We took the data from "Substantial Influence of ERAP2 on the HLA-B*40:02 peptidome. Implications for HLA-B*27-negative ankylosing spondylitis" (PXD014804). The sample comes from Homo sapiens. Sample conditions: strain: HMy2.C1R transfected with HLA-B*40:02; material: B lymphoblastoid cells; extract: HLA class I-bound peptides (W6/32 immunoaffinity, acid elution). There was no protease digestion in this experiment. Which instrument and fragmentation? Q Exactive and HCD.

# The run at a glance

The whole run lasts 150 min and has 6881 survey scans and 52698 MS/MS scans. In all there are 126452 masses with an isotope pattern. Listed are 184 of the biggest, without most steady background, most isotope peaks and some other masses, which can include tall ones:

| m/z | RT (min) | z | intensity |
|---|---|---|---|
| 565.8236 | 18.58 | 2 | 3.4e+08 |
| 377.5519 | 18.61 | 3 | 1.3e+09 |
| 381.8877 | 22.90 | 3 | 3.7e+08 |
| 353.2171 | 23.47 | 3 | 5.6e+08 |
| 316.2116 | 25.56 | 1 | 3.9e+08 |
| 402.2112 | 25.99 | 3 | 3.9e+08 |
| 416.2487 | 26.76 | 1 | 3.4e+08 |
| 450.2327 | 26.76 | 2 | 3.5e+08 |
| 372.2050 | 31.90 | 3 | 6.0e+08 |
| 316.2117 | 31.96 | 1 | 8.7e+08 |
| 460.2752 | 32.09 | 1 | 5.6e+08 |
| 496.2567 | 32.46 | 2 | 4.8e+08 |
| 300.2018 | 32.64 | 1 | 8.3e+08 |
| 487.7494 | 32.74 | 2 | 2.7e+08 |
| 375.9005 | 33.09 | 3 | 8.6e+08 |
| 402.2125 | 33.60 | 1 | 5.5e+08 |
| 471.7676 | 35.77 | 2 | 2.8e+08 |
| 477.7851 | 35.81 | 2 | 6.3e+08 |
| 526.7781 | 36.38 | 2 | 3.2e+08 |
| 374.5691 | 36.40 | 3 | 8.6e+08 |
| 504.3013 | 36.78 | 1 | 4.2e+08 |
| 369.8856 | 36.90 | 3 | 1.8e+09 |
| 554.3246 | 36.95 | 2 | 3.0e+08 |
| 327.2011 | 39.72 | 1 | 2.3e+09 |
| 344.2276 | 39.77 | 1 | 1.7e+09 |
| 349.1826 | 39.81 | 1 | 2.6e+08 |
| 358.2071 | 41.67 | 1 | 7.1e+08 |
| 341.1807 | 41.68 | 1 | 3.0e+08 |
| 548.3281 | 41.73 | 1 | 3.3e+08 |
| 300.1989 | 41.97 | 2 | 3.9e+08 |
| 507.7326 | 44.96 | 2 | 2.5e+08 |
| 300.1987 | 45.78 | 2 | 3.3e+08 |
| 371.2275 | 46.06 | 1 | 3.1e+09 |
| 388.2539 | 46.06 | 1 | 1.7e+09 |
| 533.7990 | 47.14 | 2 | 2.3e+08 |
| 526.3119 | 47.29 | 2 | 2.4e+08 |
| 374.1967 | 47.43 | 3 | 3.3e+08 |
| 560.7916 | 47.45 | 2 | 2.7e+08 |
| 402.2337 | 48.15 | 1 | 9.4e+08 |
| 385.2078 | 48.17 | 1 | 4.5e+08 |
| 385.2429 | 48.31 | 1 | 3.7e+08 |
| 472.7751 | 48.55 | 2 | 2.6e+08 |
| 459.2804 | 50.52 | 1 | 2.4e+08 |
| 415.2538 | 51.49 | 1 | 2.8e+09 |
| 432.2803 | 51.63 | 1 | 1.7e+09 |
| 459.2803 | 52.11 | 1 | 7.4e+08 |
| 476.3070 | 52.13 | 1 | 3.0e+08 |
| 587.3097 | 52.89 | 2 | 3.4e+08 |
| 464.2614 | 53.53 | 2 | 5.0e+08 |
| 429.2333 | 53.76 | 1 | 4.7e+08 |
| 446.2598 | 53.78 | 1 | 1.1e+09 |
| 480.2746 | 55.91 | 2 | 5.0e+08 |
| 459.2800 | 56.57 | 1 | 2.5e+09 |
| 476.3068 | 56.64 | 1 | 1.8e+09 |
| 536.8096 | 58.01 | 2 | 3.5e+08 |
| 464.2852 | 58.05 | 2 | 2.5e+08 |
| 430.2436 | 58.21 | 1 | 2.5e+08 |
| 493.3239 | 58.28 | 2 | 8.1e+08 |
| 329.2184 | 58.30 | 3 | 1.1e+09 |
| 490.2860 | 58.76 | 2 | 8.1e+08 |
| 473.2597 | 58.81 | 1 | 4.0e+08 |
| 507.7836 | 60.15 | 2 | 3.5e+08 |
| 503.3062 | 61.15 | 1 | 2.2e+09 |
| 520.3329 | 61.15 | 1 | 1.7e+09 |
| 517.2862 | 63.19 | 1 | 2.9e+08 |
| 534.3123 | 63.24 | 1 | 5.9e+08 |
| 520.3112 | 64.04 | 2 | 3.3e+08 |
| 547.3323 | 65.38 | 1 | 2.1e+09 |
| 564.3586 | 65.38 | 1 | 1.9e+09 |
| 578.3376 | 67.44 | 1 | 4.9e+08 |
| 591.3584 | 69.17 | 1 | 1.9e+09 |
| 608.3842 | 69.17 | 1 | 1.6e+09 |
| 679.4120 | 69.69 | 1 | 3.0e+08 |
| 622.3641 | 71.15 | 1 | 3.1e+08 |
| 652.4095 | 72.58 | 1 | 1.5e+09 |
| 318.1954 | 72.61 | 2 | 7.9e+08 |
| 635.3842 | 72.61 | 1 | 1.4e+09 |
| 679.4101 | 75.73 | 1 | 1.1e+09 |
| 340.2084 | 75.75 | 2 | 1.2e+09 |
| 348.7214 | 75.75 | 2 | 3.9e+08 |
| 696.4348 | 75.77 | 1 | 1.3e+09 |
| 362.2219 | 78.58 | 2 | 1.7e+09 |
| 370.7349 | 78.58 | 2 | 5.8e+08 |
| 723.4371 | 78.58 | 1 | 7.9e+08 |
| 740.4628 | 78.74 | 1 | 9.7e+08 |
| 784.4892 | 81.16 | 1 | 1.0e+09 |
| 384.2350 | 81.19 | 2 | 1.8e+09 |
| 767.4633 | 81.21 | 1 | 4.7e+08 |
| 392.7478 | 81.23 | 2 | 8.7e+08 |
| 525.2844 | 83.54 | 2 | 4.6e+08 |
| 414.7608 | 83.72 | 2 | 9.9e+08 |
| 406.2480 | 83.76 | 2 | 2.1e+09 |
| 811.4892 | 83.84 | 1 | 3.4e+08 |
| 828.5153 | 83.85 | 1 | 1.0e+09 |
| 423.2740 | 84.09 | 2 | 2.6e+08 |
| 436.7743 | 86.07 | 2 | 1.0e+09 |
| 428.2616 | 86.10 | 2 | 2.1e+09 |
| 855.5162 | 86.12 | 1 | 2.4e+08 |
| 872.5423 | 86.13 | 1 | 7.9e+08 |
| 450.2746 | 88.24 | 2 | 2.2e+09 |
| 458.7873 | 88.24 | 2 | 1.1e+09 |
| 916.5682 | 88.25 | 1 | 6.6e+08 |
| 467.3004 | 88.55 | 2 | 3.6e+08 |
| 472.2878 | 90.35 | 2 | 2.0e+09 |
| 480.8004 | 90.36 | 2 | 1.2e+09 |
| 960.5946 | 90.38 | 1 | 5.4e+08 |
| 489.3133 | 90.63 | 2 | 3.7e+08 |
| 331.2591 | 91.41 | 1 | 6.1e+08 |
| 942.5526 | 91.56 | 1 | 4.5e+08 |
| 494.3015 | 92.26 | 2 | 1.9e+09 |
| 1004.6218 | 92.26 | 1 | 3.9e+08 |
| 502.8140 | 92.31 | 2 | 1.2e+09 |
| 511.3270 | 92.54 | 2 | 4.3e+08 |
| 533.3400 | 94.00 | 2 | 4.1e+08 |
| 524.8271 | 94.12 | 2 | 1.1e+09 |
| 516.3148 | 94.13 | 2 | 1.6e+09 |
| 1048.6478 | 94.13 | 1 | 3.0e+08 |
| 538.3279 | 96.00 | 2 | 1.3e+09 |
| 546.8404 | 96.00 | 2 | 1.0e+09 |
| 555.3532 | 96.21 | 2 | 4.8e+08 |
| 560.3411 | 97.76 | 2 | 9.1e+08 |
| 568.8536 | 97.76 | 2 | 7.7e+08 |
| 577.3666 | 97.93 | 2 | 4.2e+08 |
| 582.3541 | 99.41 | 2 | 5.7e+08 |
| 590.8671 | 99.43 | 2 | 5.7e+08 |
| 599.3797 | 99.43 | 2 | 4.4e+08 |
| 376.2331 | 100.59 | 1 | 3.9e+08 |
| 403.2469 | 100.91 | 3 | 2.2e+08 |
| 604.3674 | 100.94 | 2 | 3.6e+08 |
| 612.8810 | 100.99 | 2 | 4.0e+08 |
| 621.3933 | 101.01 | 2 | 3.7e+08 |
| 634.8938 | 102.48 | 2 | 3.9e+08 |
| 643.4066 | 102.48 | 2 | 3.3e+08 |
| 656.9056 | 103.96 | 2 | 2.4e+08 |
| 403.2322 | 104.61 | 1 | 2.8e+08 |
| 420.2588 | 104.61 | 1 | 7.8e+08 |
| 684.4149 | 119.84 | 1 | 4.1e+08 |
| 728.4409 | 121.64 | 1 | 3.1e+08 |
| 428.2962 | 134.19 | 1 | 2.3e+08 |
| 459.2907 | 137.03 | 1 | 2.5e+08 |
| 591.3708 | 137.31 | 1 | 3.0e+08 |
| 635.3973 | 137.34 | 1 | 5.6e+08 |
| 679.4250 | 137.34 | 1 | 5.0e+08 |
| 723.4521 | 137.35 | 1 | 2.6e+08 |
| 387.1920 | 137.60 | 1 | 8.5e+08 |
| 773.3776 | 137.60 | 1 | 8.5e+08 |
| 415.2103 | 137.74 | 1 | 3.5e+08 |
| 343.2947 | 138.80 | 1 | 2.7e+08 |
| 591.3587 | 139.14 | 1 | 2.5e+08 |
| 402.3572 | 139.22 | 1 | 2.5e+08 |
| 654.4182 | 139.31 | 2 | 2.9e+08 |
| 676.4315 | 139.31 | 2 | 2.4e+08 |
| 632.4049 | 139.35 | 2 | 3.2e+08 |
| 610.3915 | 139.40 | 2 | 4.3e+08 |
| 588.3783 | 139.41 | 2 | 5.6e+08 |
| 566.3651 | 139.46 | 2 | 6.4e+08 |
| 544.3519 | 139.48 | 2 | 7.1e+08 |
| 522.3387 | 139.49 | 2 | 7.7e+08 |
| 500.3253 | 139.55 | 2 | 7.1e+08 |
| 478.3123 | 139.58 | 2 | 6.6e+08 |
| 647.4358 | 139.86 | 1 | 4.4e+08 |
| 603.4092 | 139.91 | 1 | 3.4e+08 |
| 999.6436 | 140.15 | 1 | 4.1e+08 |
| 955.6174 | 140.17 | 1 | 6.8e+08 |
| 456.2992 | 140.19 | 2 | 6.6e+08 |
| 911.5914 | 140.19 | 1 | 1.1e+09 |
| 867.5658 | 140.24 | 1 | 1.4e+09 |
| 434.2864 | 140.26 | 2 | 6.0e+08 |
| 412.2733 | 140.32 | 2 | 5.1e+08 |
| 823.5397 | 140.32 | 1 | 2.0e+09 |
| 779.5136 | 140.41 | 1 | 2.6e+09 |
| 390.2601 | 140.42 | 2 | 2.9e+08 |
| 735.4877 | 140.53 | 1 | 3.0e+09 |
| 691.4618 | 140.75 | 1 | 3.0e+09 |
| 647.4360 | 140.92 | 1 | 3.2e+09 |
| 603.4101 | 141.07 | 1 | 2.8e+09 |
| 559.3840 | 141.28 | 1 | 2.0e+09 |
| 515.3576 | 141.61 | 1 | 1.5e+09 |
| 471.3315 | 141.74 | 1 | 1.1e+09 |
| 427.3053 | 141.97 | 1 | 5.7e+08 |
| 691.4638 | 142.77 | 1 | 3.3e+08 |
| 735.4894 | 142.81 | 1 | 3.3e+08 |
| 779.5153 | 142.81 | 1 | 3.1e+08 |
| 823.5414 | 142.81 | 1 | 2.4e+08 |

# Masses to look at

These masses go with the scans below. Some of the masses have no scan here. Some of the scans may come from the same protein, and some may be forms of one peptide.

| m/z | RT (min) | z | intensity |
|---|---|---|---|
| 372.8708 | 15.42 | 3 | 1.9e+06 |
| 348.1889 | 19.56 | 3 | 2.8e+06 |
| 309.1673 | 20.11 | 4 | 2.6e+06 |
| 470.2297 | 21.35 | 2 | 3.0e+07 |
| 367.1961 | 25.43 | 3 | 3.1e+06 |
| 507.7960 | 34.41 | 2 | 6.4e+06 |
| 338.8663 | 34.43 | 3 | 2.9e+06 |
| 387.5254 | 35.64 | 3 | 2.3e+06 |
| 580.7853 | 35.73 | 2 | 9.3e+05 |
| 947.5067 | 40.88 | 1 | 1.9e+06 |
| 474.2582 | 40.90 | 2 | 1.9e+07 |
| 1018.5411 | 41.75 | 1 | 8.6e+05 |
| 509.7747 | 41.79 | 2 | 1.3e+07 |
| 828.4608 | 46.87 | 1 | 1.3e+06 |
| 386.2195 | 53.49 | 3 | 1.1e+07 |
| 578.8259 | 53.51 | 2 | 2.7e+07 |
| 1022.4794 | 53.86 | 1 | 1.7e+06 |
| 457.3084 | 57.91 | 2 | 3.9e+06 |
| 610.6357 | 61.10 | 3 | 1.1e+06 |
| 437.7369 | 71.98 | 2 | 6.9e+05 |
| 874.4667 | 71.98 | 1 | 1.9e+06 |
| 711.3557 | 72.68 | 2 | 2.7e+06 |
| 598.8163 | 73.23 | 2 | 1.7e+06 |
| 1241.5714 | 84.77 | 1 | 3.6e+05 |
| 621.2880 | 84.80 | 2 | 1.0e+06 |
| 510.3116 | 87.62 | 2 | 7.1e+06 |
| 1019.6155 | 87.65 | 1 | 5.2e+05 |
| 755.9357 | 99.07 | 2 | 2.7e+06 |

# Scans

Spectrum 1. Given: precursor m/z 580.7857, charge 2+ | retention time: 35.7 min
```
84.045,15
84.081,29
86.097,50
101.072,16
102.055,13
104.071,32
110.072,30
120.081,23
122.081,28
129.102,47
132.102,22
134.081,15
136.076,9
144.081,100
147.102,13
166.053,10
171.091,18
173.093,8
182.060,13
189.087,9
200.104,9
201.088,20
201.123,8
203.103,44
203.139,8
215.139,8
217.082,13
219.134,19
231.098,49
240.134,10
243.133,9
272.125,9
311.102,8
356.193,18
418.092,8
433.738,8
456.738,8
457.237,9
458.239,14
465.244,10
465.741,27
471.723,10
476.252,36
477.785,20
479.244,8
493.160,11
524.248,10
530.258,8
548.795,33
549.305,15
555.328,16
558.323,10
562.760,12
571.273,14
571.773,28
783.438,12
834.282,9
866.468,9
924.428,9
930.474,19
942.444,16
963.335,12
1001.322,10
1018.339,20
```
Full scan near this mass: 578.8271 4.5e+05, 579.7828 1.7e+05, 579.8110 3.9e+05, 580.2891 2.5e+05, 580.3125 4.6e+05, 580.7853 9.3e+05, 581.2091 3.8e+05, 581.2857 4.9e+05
Peak annotations: y1 +L = 132.102; y2 +S = 219.134; y3 +H = 356.193; y5 +AK = 555.328; y7 +DI = 783.438; y8 +M[Oxidation] = 930.474; y8(2+) = 465.741; y9(2+) +E = 530.258; b2 +TE = 231.098; b4 +M[Oxidation]D = 493.160; b8 = 942.444; b8(2+) = 471.723; y2-18 = 201.123; y8-64(2+) = 433.738; y8-18(2+) = 456.738; b8-18 = 924.428; a2 = 203.103; immonium E-18 = 84.045; immonium K-17 = 84.081; immonium L/I = 86.097; immonium E = 102.055; immonium H = 110.072; y8-18(2+) iso1 = 457.237
Interpretation: TEM[Oxidation]DIAKHSL
Chance of being right: 99%
Competing matches: n/a
Protein: Protein CREG1 (CREG1, O75629)

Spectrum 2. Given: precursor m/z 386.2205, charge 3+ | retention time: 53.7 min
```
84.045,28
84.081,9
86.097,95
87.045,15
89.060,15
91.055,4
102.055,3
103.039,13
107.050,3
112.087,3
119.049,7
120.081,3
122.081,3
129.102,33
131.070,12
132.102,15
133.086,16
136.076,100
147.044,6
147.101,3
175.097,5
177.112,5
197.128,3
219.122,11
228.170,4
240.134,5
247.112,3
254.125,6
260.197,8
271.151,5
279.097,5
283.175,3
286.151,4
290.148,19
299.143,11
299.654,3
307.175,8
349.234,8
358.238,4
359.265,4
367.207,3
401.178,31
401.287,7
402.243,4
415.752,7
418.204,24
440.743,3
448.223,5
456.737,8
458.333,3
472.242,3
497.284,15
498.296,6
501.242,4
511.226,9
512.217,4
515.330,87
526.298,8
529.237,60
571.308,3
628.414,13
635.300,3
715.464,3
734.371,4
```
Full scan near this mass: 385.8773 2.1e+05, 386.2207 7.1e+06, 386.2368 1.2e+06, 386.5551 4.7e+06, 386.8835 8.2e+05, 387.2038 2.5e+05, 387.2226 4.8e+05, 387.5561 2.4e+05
Peak annotations: y1 +I = 132.102; y3 +RL = 401.287; y4 +N = 515.330; y5 +I = 628.414; b2 +RE = 286.151; b3 +D = 401.178; b4 +Q = 529.237; b7(2+) +INR = 456.737; b4-18 = 511.226; b7-17(2+) = 448.223; a4 = 501.242; internal NR = 271.151; immonium E-18 = 84.045; immonium L/I = 86.097; immonium E = 102.055; immonium R-17 = 112.087
Interpretation: REDQINRLI
Chance of being right: 99%
Competing matches: n/a
Protein: Large ribosomal subunit protein uL30 (RPL7, P18124)

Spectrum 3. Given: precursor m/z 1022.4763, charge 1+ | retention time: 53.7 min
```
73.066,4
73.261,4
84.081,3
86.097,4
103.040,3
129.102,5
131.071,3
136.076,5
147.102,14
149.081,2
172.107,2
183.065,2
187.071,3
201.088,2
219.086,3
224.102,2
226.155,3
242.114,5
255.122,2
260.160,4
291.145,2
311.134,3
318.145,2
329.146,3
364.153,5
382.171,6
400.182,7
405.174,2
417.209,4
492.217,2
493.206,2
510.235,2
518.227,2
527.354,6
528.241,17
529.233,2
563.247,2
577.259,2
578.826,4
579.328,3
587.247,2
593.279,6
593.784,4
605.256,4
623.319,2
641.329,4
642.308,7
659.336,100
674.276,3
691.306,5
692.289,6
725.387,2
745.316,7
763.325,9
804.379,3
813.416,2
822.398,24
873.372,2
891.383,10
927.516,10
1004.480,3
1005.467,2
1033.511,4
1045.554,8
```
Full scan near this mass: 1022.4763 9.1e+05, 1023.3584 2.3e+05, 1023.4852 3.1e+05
Peak annotations: y2 +QL = 260.160; y7 = 659.336; y8 +Y = 822.398; b2 +AE = 201.088; b3 +Y = 364.153; b5 +PG = 518.227; b6 +S = 605.256; b7 +S = 692.289; b8 +A = 763.325; b9 +Q = 891.383; y7-18 = 641.329; y7-17 = 642.308; b6-18 = 587.247; b7-18 = 674.276; b8-18 = 745.316; b9-18 = 873.372; a6 = 577.259; internal PGS-18 = 224.102; internal PGS = 242.114; internal YPG = 318.145; internal PGSS = 329.146; internal PGSSA = 400.182; internal YPGS = 405.174; internal PGSSAQ = 528.241; immonium L/I = 86.097; immonium Y = 136.076
Interpretation: AEYPGSSAQL
Chance of being right: 99%
Competing matches: n/a
Protein: HEAT repeat-containing protein 1 (HEATR1, Q9H583)

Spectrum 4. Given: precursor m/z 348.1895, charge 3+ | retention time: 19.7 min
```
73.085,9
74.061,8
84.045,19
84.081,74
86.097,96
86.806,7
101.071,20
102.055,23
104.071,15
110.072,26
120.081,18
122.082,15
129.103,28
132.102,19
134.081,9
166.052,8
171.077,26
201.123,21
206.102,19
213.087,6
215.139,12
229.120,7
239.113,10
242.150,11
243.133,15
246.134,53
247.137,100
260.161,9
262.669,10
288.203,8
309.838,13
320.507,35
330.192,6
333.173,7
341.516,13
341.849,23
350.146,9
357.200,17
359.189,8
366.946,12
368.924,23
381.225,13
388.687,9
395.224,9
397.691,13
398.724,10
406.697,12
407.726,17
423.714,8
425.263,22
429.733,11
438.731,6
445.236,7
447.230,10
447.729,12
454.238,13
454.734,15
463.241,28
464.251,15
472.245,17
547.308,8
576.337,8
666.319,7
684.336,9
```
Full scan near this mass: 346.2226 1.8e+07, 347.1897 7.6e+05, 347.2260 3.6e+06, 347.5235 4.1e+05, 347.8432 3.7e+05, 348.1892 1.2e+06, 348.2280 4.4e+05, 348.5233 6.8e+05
Peak annotations: y1 +L = 132.102; y2 +Q = 260.161; y5 +TSK = 576.337; y6(2+) +H = 357.200; y7(2+) +T = 407.726; y8(2+) +E = 472.245; b2 +VE = 229.120; y2-18 = 242.150; y2-17 = 243.133; y7-18(2+) = 398.724; y8-18(2+) = 463.241; b8-18(2+) = 447.230; a2 = 201.123; internal HTSK = 454.238; immonium T = 74.061; immonium E-18 = 84.045; immonium K-17 = 84.081; immonium L/I = 86.097; immonium Q = 101.071; immonium E = 102.055; immonium H = 110.072
Interpretation: VETHTSKQL
Chance of being right: 99%
Competing matches: n/a
Protein: HEAT repeat-containing protein 1 (HEATR1, Q9H583)

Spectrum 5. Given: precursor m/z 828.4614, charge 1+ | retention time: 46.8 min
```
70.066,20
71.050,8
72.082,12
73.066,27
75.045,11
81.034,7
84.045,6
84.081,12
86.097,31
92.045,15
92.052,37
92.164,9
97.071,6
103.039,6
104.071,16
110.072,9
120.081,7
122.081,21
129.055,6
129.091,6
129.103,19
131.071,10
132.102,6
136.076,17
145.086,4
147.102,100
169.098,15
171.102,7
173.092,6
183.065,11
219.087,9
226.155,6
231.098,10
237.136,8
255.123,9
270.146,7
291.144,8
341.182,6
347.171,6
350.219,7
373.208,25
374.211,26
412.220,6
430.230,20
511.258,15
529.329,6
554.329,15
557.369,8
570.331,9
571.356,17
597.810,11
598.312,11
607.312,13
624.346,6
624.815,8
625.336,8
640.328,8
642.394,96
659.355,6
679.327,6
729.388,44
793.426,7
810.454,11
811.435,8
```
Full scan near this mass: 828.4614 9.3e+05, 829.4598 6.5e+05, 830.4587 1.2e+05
Peak annotations: y5 = 571.356; y6 +A = 642.394; b5 = 511.258; b6 +I = 624.346; y5-17 = 554.329; b6-17 = 607.312; precursor-18 = 810.454; precursor-17 = 811.435; immonium P = 70.066; immonium V = 72.082; immonium E-18 = 84.045; immonium L/I = 86.097
Interpretation: GEAPRISV
Chance of being right: 99%
Competing matches: n/a
Protein: Eukaryotic translation initiation factor 3 subunit B (EIF3B, P55884)

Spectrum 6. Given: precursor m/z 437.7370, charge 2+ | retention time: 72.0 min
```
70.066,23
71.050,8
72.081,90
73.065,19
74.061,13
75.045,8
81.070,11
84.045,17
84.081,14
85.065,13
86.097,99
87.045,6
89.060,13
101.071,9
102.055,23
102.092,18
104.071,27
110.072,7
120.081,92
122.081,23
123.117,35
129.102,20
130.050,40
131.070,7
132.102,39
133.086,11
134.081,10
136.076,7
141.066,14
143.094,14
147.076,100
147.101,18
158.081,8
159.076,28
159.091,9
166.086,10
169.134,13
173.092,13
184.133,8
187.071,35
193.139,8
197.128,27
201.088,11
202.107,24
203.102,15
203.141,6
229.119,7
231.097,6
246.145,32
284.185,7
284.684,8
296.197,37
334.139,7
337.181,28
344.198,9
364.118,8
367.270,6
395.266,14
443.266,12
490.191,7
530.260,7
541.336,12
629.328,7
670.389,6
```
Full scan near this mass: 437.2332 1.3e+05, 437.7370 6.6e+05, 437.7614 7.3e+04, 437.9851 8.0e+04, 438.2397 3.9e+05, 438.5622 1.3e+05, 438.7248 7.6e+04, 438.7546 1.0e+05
Peak annotations: y1 +Q = 147.076; y2 +V = 246.145; y5 +PVV = 541.336; b2 +GE = 187.071; b3 +F = 334.139; b5 +PV = 530.260; b6 +V = 629.328; y1-17 = 130.050; y2-17 = 229.119; a2 = 159.076; internal PVV = 296.197; internal FPV = 344.198; internal PVVV = 395.266; internal FPVV = 443.266; immonium P = 70.066; immonium V = 72.081; immonium E-18 = 84.045; immonium Q = 101.071; immonium E = 102.055; immonium F = 120.081
Interpretation: GEFPVVVQ
Chance of being right: 99%
Competing matches: n/a
Protein: Docking protein 3 (DOK3, Q7L591)

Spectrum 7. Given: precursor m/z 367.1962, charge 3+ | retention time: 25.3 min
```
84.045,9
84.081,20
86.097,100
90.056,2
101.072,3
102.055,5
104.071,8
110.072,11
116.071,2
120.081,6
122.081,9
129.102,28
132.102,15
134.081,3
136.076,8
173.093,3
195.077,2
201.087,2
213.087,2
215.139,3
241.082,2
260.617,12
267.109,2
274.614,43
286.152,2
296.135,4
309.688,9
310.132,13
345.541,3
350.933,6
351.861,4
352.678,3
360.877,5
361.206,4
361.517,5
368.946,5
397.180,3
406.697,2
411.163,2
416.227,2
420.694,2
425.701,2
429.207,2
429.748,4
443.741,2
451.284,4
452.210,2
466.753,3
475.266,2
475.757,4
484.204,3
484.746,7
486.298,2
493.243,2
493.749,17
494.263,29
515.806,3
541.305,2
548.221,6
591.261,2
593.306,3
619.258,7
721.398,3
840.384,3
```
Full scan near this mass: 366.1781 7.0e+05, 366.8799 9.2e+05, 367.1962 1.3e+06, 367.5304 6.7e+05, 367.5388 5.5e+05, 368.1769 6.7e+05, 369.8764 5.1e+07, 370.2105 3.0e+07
Peak annotations: y1 +L = 132.102; b2 +[Gln->pyro-Glu]-QE = 241.082; b4 +KD = 484.204; b7 +REA = 840.384; b7(2+) = 420.694; b8(2+) +K = 484.746; a1 = 84.045; a2 = 213.087; precursor-17(3+) = 361.517; immonium K-17 = 84.081; immonium L/I = 86.097; immonium Q = 101.072; immonium E = 102.055
Interpretation: [Gln->pyro-Glu]-QEKDREAKL
Chance of being right: 95%
Competing matches: n/a
Protein: DNA-directed RNA polymerase III subunit RPC4 (POLR3D, P05423)

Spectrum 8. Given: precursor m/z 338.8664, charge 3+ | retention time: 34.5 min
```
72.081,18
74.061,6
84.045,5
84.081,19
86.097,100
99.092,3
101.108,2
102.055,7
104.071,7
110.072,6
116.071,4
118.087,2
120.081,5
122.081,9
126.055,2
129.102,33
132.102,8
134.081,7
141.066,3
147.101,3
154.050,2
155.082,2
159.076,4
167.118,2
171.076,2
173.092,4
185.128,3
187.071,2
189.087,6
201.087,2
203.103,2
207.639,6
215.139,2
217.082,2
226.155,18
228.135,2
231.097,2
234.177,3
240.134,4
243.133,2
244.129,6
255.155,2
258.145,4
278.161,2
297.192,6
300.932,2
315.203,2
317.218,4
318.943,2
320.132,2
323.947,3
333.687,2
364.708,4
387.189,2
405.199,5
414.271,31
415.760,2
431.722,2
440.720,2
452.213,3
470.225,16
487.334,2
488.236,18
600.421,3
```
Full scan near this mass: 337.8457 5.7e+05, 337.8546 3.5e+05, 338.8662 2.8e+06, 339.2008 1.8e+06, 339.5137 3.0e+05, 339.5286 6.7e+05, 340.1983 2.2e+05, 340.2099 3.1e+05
Peak annotations: y1 +V = 118.087; y3 +KA = 317.218; y4 +P = 414.271; y4(2+) = 207.639; b2 +KE = 258.145; b3 +E = 387.189; b4 +T = 488.236; b2-18 = 240.134; b4-18 = 470.225; a1 = 101.108; internal ET-28 = 203.103; internal TI = 215.139; internal PK = 226.155; internal ET = 231.097; internal PKA = 297.192; immonium V = 72.081; immonium T = 74.061; immonium E-18 = 84.045; immonium K-17 = 84.081; immonium L/I = 86.097; immonium E = 102.055
Interpretation: KEETIPKAV
Chance of being right: 99%
Competing matches: n/a
Protein: HEAT repeat-containing protein 1 (HEATR1, Q9H583)

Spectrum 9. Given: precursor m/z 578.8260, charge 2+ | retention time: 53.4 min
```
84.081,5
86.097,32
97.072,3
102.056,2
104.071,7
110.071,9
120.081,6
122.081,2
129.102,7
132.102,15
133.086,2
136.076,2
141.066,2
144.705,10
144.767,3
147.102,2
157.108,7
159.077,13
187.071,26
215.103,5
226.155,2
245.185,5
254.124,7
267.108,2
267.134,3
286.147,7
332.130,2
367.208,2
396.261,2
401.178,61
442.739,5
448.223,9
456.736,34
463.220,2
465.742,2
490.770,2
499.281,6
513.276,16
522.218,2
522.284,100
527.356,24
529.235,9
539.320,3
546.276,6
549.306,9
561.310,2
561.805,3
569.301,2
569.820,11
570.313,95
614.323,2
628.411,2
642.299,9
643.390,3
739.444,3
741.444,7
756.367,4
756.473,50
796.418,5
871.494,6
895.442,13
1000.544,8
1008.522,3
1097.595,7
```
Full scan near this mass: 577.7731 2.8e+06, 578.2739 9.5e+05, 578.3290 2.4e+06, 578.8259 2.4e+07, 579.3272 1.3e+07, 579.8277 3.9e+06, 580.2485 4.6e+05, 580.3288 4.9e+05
Same neutral mass as scan 2, at another charge and at about the same time. The peaks in common include scan 2's b2, b3, b4, b7(2+), y1 and y5.
Peak annotations: y1 +I = 132.102; y2 +L = 245.185; y5 +INR = 628.411; y6 +Q = 756.473; y7 +D = 871.494; y8 +E = 1000.544; b2 +RE = 286.147; b3 +D = 401.178; b4 +Q = 529.235; b6 +IN = 756.367; b7(2+) +R = 456.736; b8(2+) +L = 513.276; y6-17 = 739.444; b7-17 = 895.442; b7-17(2+) = 448.223; b8-17 = 1008.522; precursor-18(2+) = 569.820; precursor-17(2+) = 570.313; immonium L/I = 86.097; immonium E = 102.056
Interpretation: REDQINRLI
Chance of being right: 99%
Competing matches: n/a
Protein: Large ribosomal subunit protein uL30 (RPL7, P18124)

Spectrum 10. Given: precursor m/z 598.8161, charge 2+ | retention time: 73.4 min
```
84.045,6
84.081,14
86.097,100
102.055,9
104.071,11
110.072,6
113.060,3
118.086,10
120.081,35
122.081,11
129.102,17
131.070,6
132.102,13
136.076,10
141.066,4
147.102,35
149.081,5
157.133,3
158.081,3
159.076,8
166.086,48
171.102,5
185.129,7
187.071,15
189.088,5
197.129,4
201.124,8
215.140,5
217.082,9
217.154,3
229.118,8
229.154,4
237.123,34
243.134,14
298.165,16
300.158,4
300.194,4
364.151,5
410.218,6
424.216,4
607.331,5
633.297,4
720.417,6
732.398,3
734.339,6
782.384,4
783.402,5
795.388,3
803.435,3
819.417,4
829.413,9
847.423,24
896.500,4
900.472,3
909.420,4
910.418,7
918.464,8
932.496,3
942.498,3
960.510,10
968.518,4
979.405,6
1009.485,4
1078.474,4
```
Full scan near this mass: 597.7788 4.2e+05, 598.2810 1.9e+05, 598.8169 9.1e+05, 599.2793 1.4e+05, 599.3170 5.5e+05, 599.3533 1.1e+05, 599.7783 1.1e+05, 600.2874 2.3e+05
Peak annotations: y1 +F = 166.086; y2 +A = 237.123; y8 = 968.518; b2 +VE = 229.118; b5 +M[Oxidation]KE = 633.297; b6 +T = 734.339; b7 +I = 847.423; b7(2+) = 424.216; b8 +I = 960.510; b7-18 = 829.413; b8-18 = 942.498; a2 = 201.124; internal IA-28 = 157.133; internal IA = 185.129; internal TI-18 = 197.129; internal TI = 215.140; immonium E-18 = 84.045; immonium K-17 = 84.081; immonium L/I = 86.097; immonium E = 102.055; immonium F = 120.081
Interpretation: VEM[Oxidation]KETIIAF
Chance of being right: 99%
Competing matches: n/a
Protein: Eukaryotic translation initiation factor 3 subunit B (EIF3B, P55884)

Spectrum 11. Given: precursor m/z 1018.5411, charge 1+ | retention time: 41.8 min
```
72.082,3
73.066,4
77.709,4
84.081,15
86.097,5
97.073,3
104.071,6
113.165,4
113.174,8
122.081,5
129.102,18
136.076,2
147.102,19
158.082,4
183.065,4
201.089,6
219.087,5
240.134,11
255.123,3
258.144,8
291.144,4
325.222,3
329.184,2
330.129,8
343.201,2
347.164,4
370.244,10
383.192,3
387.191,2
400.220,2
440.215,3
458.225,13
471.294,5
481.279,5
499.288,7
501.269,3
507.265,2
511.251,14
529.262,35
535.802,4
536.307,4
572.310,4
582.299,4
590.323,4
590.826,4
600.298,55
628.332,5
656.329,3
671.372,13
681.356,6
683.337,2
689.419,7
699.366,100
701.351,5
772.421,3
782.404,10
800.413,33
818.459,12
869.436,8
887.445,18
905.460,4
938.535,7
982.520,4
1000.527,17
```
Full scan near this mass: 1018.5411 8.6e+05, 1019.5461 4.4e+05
Peak annotations: y7 = 689.419; y8 +E = 818.459; b2 +AE = 201.089; b3 +E = 330.129; b4 +K = 458.225; b5 +A = 529.262; b6 +A = 600.298; b7 +V = 699.366; b8 +T = 800.413; b9 +S = 887.445; b5-18 = 511.251; b7-18 = 681.356; b8-18 = 782.404; b9-18 = 869.436; a5 = 501.269; a7 = 671.372; a8 = 772.421; precursor-18 = 1000.527; internal EK-18 = 240.134; internal EK = 258.144; internal EKA = 329.184; internal KAAV = 370.244; internal EKAA = 400.220; immonium V = 72.082; immonium K-17 = 84.081; immonium L/I = 86.097
Interpretation: AEEKAAVTSL
Chance of being right: 99%
Competing matches: n/a
Protein: Hemoglobin fetal subunit beta (P02081, Bos taurus) (or a close relative), a common contaminant

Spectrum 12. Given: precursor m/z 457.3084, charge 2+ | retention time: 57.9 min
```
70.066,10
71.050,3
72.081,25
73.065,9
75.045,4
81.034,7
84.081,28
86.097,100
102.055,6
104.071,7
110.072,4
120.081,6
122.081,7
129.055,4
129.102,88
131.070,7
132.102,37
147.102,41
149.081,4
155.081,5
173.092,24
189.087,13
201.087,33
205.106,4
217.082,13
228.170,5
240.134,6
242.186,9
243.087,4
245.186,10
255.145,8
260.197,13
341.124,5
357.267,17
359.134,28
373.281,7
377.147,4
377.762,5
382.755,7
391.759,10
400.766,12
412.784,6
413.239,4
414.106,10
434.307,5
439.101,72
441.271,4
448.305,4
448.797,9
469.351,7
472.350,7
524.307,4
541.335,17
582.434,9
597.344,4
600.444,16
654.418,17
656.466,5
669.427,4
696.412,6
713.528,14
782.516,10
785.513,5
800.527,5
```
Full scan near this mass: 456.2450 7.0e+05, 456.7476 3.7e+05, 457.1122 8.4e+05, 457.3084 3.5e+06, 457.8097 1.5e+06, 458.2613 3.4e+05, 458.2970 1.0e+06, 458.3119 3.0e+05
Peak annotations: y1 +I = 132.102; y2 +K = 260.197; y3 +I = 373.281; y6 +IVA = 656.466; y7 +E = 785.513; b5 = 541.335; b6 +I = 654.418; b7 +K = 782.516; b7(2+) = 391.759; y2-18 = 242.186; b2-18 = 240.134; b5-17 = 524.307; b7-18(2+) = 382.755; precursor-18(2+) = 448.305; precursor-17(2+) = 448.797; internal EIVA = 413.239; immonium V = 72.081; immonium K-17 = 84.081; immonium L/I = 86.097; immonium E = 102.055
Interpretation: KEIVAIKI
Chance of being right: 75%
Competing matches: KEALVKLL, probability 15%; AEIKVKLI, probability 5%
Another sequence also explains some of the peaks.
Protein: Homeodomain-interacting protein kinase 1 (HIPK1, Q86Z02), if the peptide is right

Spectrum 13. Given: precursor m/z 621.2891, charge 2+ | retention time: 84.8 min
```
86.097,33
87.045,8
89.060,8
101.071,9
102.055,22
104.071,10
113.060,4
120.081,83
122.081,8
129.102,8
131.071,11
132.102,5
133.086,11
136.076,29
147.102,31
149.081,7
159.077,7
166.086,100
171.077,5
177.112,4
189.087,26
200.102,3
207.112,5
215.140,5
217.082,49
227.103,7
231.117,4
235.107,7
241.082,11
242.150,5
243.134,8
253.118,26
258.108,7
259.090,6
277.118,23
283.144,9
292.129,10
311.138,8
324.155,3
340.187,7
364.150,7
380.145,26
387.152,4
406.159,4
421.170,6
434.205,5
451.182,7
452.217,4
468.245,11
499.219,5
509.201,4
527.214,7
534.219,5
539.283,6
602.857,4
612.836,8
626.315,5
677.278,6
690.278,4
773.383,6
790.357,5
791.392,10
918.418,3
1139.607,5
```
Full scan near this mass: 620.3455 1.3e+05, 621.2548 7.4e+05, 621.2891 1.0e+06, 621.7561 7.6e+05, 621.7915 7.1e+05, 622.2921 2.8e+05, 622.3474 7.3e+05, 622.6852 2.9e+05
Peak annotations: y1 +F = 166.086; y2 +S = 253.118; y3 +A = 324.155; y4 +Q = 452.217; y7 +PEL = 791.392; b2 +SE = 217.082; b3 +F = 364.150; b4 +S = 451.182; b6 +PE = 677.278; b7 +L = 790.357; b8 +Q = 918.418; y2-18 = 235.107; y4-18 = 434.205; y7-18 = 773.383; a2 = 189.087; internal AS = 159.077; internal QA = 200.102; internal EL-28 = 215.140; internal PE = 227.103; internal LQ = 242.150; internal EL = 243.134; internal EF = 277.118; internal PEL = 340.187; internal PELQ = 468.245; internal PELQA = 539.283; internal PELQAS = 626.315; immonium L/I = 86.097; immonium Q = 101.071; immonium E = 102.055; immonium F = 120.081
Interpretation: SEFSPELQASF
Chance of being right: 99%
Competing matches: n/a
Protein: Hemoglobin fetal subunit beta (P02081, Bos taurus) (or a close relative), a common contaminant

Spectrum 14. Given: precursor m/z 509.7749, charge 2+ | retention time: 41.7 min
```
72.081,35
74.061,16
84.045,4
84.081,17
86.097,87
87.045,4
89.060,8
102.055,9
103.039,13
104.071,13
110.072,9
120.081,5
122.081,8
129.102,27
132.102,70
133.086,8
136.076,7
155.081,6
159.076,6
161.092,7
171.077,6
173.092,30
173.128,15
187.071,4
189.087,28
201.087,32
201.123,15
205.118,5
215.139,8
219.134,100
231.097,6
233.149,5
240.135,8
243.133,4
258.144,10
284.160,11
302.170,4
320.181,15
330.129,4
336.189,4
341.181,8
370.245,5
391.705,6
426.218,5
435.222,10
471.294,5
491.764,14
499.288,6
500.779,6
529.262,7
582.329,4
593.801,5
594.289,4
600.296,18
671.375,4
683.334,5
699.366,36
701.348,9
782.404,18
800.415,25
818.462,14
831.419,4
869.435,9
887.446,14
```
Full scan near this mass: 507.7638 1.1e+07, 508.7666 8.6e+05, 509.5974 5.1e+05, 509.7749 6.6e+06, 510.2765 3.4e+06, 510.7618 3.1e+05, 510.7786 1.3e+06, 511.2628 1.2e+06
The same neutral mass as scan 11, at another charge and at about the same time. Recurring here: that scan's b2, b3, b5, b6, b7, b8, b9 and y8.
Peak annotations: y1 +L = 132.102; y2 +S = 219.134; y3 +T = 320.181; y8 = 818.462; b2 +AE = 201.087; b3 +E = 330.129; b5 +KA = 529.262; b6 +A = 600.296; b7 +V = 699.366; b8 +T = 800.415; b9 +S = 887.446; y2-18 = 201.123; y3-18 = 302.170; b7-18(2+) = 341.181; b8-18 = 782.404; b8-18(2+) = 391.705; b9-18 = 869.435; b9-18(2+) = 435.222; a2 = 173.092; a7 = 671.375; internal TS-28 = 161.092; internal TS-18 = 171.077; internal TS = 189.087; internal EK-18 = 240.135; internal EK = 258.144; internal KAAV = 370.245; immonium V = 72.081; immonium T = 74.061; immonium E-18 = 84.045; immonium K-17 = 84.081; immonium L/I = 86.097; immonium E = 102.055
Interpretation: AEEKAAVTSL
Chance of being right: 99%
Competing matches: n/a
Protein: Hemoglobin fetal subunit beta (P02081, Bos taurus) (or a close relative), a common contaminant

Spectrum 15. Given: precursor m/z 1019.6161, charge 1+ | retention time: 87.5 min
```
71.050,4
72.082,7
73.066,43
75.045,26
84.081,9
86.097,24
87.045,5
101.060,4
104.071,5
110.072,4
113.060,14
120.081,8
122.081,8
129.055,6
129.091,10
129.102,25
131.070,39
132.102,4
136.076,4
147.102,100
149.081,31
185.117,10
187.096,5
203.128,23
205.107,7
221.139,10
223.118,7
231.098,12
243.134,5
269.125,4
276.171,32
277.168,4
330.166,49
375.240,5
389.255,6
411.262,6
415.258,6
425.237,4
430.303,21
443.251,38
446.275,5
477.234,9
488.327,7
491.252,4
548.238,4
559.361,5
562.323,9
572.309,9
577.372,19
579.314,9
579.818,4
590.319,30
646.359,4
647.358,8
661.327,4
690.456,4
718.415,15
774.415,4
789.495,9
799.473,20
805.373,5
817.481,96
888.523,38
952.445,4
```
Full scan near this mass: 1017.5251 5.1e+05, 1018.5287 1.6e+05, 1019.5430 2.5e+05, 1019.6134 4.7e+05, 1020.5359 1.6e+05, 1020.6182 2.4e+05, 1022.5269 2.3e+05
Peak annotations: y1 +L = 132.102; y4 +KVA = 430.303; y5 +F = 577.372; y6 +I = 690.456; b2 +TE = 231.098; b3 +V = 330.166; b4 +I = 443.251; b5 +F = 590.319; b6 +K = 718.415; b7 +V = 817.481; b8 +A = 888.523; b4-18 = 425.237; b5-18 = 572.309; b7-18 = 799.473; a4 = 415.258; a5 = 562.323; internal FK = 276.171; internal FKV = 375.240; internal IFK = 389.255; internal FKVA = 446.275; internal VIFK = 488.327; immonium V = 72.082; immonium K-17 = 84.081; immonium L/I = 86.097; immonium F = 120.081
Interpretation: TEVIFKVAL
Chance of being right: 99%
Competing matches: n/a
Protein: TBC1 domain family member 4 (TBC1D4, O60343) (or a close relative)

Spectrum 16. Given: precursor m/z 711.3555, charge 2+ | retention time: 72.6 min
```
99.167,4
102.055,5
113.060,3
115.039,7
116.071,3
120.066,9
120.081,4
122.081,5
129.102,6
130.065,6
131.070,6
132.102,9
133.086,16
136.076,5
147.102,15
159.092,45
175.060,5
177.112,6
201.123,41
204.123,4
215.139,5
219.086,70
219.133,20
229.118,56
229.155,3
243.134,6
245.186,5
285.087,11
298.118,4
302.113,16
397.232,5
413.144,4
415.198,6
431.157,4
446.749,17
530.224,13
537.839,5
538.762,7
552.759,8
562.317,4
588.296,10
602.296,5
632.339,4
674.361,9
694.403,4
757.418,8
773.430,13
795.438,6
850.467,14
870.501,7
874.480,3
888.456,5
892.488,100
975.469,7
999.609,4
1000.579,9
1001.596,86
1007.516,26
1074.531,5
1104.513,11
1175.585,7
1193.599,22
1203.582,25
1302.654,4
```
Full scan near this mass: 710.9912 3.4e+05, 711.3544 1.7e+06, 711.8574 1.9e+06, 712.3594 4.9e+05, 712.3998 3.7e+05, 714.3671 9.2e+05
Peak annotations: y1 +T = 120.066; y2 +V = 219.133; y7 = 795.438; y8 +P = 892.488; y8(2+) = 446.749; y9 +D = 1007.516; y10 +W = 1193.599; b2 +VE = 229.118; b3 +W = 415.198; b4 +D = 530.224; b9 = 1104.513; b9(2+) = 552.759; b10 +V = 1203.582; b10(2+) = 602.296; b11 +V = 1302.654; y1-18 = 102.055; y8-18 = 874.480; y10-18 = 1175.585; y10-18(2+) = 588.296; a2 = 201.123; internal WD = 302.113; internal EWD-18 = 413.144; internal EWD = 431.157; internal PTGRYV = 674.361; immonium Y = 136.076; immonium W = 159.092
Interpretation: VEWDPTGRYVVT
Chance of being right: 99%
Competing matches: n/a
Protein: Eukaryotic translation initiation factor 3 subunit B (EIF3B, P55884)

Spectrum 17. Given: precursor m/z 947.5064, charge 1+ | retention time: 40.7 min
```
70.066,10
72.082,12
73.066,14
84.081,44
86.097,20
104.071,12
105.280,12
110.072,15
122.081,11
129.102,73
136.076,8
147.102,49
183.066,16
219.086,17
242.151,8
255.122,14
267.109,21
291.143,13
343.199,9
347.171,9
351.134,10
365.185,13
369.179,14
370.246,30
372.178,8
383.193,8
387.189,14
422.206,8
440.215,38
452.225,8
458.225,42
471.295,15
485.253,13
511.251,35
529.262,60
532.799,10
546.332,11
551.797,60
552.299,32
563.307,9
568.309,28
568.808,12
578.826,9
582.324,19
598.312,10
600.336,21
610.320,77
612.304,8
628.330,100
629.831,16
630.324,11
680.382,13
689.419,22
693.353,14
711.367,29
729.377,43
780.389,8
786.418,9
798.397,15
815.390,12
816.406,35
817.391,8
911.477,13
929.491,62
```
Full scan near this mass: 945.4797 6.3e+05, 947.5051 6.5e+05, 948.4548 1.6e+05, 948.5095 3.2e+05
Against scan 11, this peptide measures about 71.03 Da lighter. Shared peaks include that scan's y7. Moved by the same mass: scan 11's b4 to 387.189 (b3 here), b5 to 458.225 (b4 here), b6 to 529.262 (b5 here), b7 to 628.330 (b6 here), b8 to 729.377 (b7 here).
Peak annotations: y7 = 689.419; b3 +EEK = 387.189; b4 +A = 458.225; b5 +A = 529.262; b6 +V = 628.330; b7 +T = 729.377; b8 +S = 816.406; b4-18 = 440.215; b5-18 = 511.251; b6-18 = 610.320; b7-18 = 711.367; b8-18 = 798.397; a6 = 600.336; precursor-18 = 929.491; internal AAV = 242.151; internal AAVT = 343.199; internal KAAV = 370.246; immonium V = 72.082; immonium K-17 = 84.081; immonium L/I = 86.097
Interpretation: EEKAAVTSL
Chance of being right: 99%
Competing matches: n/a
Protein: Hemoglobin fetal subunit beta (P02081, Bos taurus) (or a close relative), a common contaminant

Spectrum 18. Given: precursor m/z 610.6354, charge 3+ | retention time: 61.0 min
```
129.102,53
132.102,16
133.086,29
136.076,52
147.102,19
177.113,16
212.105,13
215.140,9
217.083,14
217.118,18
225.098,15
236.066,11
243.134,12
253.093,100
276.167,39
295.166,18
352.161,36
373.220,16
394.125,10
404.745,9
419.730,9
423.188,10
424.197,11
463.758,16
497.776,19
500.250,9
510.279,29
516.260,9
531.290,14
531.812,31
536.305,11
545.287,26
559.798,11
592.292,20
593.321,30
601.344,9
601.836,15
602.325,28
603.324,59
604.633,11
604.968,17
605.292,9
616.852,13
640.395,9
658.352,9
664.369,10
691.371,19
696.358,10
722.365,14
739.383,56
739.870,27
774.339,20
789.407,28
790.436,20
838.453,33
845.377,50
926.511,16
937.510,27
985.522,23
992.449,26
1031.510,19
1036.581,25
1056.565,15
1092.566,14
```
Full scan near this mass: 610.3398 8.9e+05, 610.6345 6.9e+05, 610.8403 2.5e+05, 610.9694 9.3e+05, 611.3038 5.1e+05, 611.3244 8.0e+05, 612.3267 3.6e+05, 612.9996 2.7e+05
Peak annotations: y2 +PT = 217.118; y3 +R = 373.220; y4 +H = 510.279; y6 +QT = 739.383; y7 +V = 838.453; y7(2+) = 419.730; y8 +F = 985.522; y9 +A = 1056.565; y12(2+) +TYA = 696.358; y13(2+) +S = 739.870; y14(2+) +V = 789.407; b2 +DH = 253.093; b3 +V = 352.161; b7 = 774.339; b8 +A = 845.377; b8(2+) = 423.188; b9 +F = 992.449; y5-18 = 593.321; y6-17 = 722.365; a2 = 225.098; precursor-18(3+) = 604.633; immonium Y = 136.076; precursor-18(3+) iso1 = 604.968
Interpretation: DHVSTYAAFVQTHRPT
Chance of being right: 99%
Competing matches: n/a
Protein: HLA class II histocompatibility antigen, DP alpha 1 chain (HLA-DPA1, P20036)

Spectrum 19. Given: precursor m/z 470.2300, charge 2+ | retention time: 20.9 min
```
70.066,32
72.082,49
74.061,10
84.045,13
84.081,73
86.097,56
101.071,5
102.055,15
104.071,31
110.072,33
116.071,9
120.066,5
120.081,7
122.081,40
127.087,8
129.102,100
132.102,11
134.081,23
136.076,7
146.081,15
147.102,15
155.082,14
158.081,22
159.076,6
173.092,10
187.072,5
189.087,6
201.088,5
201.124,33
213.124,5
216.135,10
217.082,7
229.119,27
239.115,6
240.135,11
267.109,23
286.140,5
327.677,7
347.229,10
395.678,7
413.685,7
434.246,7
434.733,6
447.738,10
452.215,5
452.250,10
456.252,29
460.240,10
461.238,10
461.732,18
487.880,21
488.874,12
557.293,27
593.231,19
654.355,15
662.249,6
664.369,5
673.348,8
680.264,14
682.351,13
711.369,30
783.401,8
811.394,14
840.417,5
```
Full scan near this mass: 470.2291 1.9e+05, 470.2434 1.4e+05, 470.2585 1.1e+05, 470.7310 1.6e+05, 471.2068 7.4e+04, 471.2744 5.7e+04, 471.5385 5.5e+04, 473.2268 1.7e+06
Peak annotations: y1 +L = 132.102; y3 +SK = 347.229; y7 = 673.348; b2 +HE = 267.109; b6 = 593.231; b7 +S = 680.264; b7-18 = 662.249; b8-18(2+) = 395.678; a2 = 239.115; immonium P = 70.066; immonium E-18 = 84.045; immonium K-17 = 84.081; immonium L/I = 86.097; immonium E = 102.055; immonium H = 110.072
Interpretation: HEGGPDSKL
Chance of being right: 98%
Competing matches: n/a
Protein: GON-4-like protein (GON4L, Q3T8J9)

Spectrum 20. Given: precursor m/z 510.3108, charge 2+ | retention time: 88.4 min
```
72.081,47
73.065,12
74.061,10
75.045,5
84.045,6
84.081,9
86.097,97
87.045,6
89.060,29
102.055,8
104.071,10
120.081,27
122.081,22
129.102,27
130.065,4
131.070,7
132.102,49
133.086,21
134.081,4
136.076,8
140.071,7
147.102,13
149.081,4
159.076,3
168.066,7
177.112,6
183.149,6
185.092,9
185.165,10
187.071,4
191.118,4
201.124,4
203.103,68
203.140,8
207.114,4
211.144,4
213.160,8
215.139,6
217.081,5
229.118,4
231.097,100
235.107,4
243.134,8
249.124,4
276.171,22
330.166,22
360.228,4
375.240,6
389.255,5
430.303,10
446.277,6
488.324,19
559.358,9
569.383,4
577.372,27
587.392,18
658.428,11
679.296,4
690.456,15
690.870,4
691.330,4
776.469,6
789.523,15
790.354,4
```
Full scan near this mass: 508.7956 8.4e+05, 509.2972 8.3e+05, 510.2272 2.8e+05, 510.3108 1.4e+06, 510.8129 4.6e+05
Same neutral mass as scan 15, in a different charge state. Shared peaks include that scan's b2, b3, y1, y4, y5 and y6.
Peak annotations: y1 +L = 132.102; y2 +A = 203.140; y4 +KV = 430.303; y5 +F = 577.372; y6 +I = 690.456; y7 +V = 789.523; b2 +TE = 231.097; b3 +V = 330.166; a1 = 74.061; a2 = 203.103; internal VI-28 = 185.165; internal EV-28 = 201.124; internal VI = 213.160; internal EV = 229.118; internal FK = 276.171; internal VIF = 360.228; internal FKV = 375.240; internal IFK = 389.255; internal FKVA = 446.277; internal VIFK = 488.324; immonium V = 72.081; immonium E-18 = 84.045; immonium K-17 = 84.081; immonium L/I = 86.097; immonium E = 102.055; immonium F = 120.081
Interpretation: TEVIFKVAL
Chance of being right: 99%
Competing matches: n/a
Protein: TBC1 domain family member 4 (TBC1D4, O60343) (or a close relative)

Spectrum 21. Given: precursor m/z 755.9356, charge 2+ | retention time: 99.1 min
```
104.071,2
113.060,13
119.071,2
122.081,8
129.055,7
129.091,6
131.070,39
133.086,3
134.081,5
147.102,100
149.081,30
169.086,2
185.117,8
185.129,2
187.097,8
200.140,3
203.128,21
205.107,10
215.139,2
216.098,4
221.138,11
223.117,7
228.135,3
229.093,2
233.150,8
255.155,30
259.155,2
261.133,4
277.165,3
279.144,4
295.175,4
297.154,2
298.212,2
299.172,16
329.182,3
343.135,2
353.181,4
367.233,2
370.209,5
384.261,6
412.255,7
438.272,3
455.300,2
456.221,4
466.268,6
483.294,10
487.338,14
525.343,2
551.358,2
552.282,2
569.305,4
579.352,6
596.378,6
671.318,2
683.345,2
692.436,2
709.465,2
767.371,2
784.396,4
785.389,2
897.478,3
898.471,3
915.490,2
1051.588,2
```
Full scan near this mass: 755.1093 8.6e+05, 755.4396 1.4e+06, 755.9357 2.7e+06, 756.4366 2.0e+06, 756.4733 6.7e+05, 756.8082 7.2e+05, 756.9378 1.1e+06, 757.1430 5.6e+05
Peak annotations: y2 +TL = 233.150; y8 = 915.490; b2 +LA = 185.129; b3 +N = 299.172; b4 +I = 412.255; b5 +A = 483.294; b6 +I = 596.378; b7 +L = 709.465; b10 +NNN = 1051.588; y2-18 = 215.139; y3-18 = 329.182; y7-18 = 784.396; y8-18 = 897.478; y8-17 = 898.471; b5-17 = 466.268; b6-17 = 579.352; b7-17 = 692.436; a4 = 384.261; a5 = 455.300
Interpretation: LANIAILNNNLNTL
Chance of being right: 99%
Competing matches: n/a
Protein: HLA class II histocompatibility antigen, DP alpha 1 chain (HLA-DPA1, P20036)

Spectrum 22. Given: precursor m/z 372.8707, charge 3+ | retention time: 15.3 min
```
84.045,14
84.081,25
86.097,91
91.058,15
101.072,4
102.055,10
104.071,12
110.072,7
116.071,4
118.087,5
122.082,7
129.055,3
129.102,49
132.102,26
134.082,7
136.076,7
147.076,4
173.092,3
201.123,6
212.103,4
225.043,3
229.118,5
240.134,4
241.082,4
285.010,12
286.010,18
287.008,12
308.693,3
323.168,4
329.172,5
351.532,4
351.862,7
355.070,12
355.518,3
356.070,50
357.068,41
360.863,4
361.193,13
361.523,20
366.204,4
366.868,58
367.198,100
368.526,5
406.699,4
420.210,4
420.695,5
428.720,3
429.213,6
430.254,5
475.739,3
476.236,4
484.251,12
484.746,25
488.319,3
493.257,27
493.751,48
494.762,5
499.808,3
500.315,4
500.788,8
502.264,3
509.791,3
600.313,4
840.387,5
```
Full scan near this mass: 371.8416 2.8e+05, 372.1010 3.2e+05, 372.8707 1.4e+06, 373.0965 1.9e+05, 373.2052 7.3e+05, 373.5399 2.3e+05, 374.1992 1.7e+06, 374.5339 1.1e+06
Compared with scan 7, this peptide measures about 17.02 Da heavier. Recurring here: that scan's y1. Moved by the same mass, divided by the ion's charge: scan 7's b7(2+) to 429.213, b8(2+) to 493.257.
Peak annotations: y1 +L = 132.102; y5(2+) = 308.693; y6(2+) +D = 366.204; y7(2+) +K = 430.254; b5(2+) = 329.172; b7(2+) +EA = 429.213; b8(2+) +K = 493.257; b2-17 = 241.082; b7-17 = 840.387; b7-18(2+) = 420.210; b7-17(2+) = 420.695; b8-18(2+) = 484.251; b8-17(2+) = 484.746; a1 = 101.072; precursor-18(3+) = 366.868; precursor-17(3+) = 367.198; immonium E-18 = 84.045; immonium K-17 = 84.081; immonium L/I = 86.097; immonium E = 102.055
Interpretation: QEKDREAKL
Chance of being right: 99%
Competing matches: n/a
Protein: DNA-directed RNA polymerase III subunit RPC4 (POLR3D, P05423)

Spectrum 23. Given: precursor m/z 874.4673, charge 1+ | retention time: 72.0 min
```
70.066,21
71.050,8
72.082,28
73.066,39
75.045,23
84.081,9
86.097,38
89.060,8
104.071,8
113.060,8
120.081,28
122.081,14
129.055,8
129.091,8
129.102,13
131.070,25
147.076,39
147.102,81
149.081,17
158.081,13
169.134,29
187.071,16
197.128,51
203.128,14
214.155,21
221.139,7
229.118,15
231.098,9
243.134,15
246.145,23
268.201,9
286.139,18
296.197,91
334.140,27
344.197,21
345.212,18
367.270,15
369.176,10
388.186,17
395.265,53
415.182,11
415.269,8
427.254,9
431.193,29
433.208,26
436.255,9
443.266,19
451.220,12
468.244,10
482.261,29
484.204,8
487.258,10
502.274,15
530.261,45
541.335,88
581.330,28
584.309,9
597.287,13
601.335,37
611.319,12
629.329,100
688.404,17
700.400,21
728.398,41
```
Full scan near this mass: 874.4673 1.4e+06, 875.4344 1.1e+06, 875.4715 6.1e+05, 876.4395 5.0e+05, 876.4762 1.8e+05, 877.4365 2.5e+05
The same neutral mass as scan 6, in a different charge state and at about the same time. Recurring here: scan 6's b2, b3, b5, b6, y1, y2 and y5.
Peak annotations: y1 +Q = 147.076; y2 +V = 246.145; y3 +V = 345.212; y5 +PV = 541.335; y6 +F = 688.404; b2 +GE = 187.071; b3 +F = 334.140; b4 +P = 431.193; b5 +V = 530.261; b6 +V = 629.329; b7 +V = 728.398; y4-17 = 427.254; b6-18 = 611.319; a6 = 601.335; a7 = 700.400; internal PVV = 296.197; internal FPV = 344.197; internal PVVV = 395.265; internal FPVV = 443.266; immonium P = 70.066; immonium V = 72.082; immonium F = 120.081
Interpretation: GEFPVVVQ
Chance of being right: 99%
Competing matches: n/a
Protein: Docking protein 3 (DOK3, Q7L591)

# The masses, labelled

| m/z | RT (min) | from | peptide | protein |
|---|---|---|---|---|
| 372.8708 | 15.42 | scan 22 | QEKDREAKL | POLR3D |
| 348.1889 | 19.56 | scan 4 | VETHTSKQL | HEATR1 |
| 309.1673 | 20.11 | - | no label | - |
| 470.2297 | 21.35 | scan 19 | HEGGPDSKL | GON4L |
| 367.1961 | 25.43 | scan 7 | [Gln->pyro-Glu]-QEKDREAKL | POLR3D |
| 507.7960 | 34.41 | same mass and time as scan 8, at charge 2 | KEETIPKAV | HEATR1 |
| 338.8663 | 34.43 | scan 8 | KEETIPKAV | HEATR1 |
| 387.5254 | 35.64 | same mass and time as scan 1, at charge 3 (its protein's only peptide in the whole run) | TEM[Oxidation]DIAKHSL | CREG1 (rests on one peptide) |
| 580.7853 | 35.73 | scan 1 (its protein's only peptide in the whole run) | TEM[Oxidation]DIAKHSL | CREG1 (rests on one peptide) |
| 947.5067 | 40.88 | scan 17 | EEKAAVTSL | Hemoglobin fetal subunit beta (P02081) of Bos taurus (or a close relative), a contaminant |
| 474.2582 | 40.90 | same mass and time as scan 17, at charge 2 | EEKAAVTSL | Hemoglobin fetal subunit beta (P02081) of Bos taurus (or a close relative), a contaminant |
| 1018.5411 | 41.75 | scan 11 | AEEKAAVTSL | Hemoglobin fetal subunit beta (P02081) of Bos taurus (or a close relative), a contaminant |
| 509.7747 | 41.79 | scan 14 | AEEKAAVTSL | Hemoglobin fetal subunit beta (P02081) of Bos taurus (or a close relative), a contaminant |
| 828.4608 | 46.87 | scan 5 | GEAPRISV | EIF3B |
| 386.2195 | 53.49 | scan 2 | REDQINRLI | RPL7 |
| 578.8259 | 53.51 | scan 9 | REDQINRLI | RPL7 |
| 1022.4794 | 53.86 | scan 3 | AEYPGSSAQL | HEATR1 |
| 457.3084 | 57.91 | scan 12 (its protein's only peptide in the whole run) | KEIVAIKI (uncertain) | HIPK1, if the peptide is right (rests on one peptide) |
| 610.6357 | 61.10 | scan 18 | DHVSTYAAFVQTHRPT | HLA-DPA1 |
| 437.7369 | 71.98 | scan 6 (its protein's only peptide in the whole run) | GEFPVVVQ | DOK3 (rests on one peptide) |
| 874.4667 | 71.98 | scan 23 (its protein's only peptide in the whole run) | GEFPVVVQ | DOK3 (rests on one peptide) |
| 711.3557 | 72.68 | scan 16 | VEWDPTGRYVVT | EIF3B |
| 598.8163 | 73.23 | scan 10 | VEM[Oxidation]KETIIAF | EIF3B |
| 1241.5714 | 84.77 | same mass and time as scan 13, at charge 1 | SEFSPELQASF | Hemoglobin fetal subunit beta (P02081) of Bos taurus (or a close relative), a contaminant |
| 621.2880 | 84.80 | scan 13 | SEFSPELQASF | Hemoglobin fetal subunit beta (P02081) of Bos taurus (or a close relative), a contaminant |
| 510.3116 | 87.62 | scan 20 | TEVIFKVAL | TBC1D4 (or a close relative) |
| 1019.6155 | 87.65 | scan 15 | TEVIFKVAL | TBC1D4 (or a close relative) |
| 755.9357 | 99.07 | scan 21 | LANIAILNNNLNTL | HLA-DPA1 |

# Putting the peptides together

- Scans 3, 4 and 8: 3 peptides of HEAT repeat-containing protein 1 (HEATR1, Q9H583). These scans cover residues 204-213, 1477-1485 and 1502-1510 of its 2144 residues.
- Scans 5, 10 and 16: 3 peptides of Eukaryotic translation initiation factor 3 subunit B (EIF3B, P55884). These scans cover residues 559-568, 582-589 and 657-668 of its 814 residues.
- Scans 11, 13, 14 and 17: 3 peptides of Hemoglobin fetal subunit beta (P02081, Bos taurus), a common contaminant. These scans cover residues 4-13 and 119-129 of its 145 residues.
- Scans 18 and 21: 2 peptides of HLA class II histocompatibility antigen, DP alpha 1 chain (HLA-DPA1, P20036). These scans cover residues 35-50 and 91-104 of its 260 residues.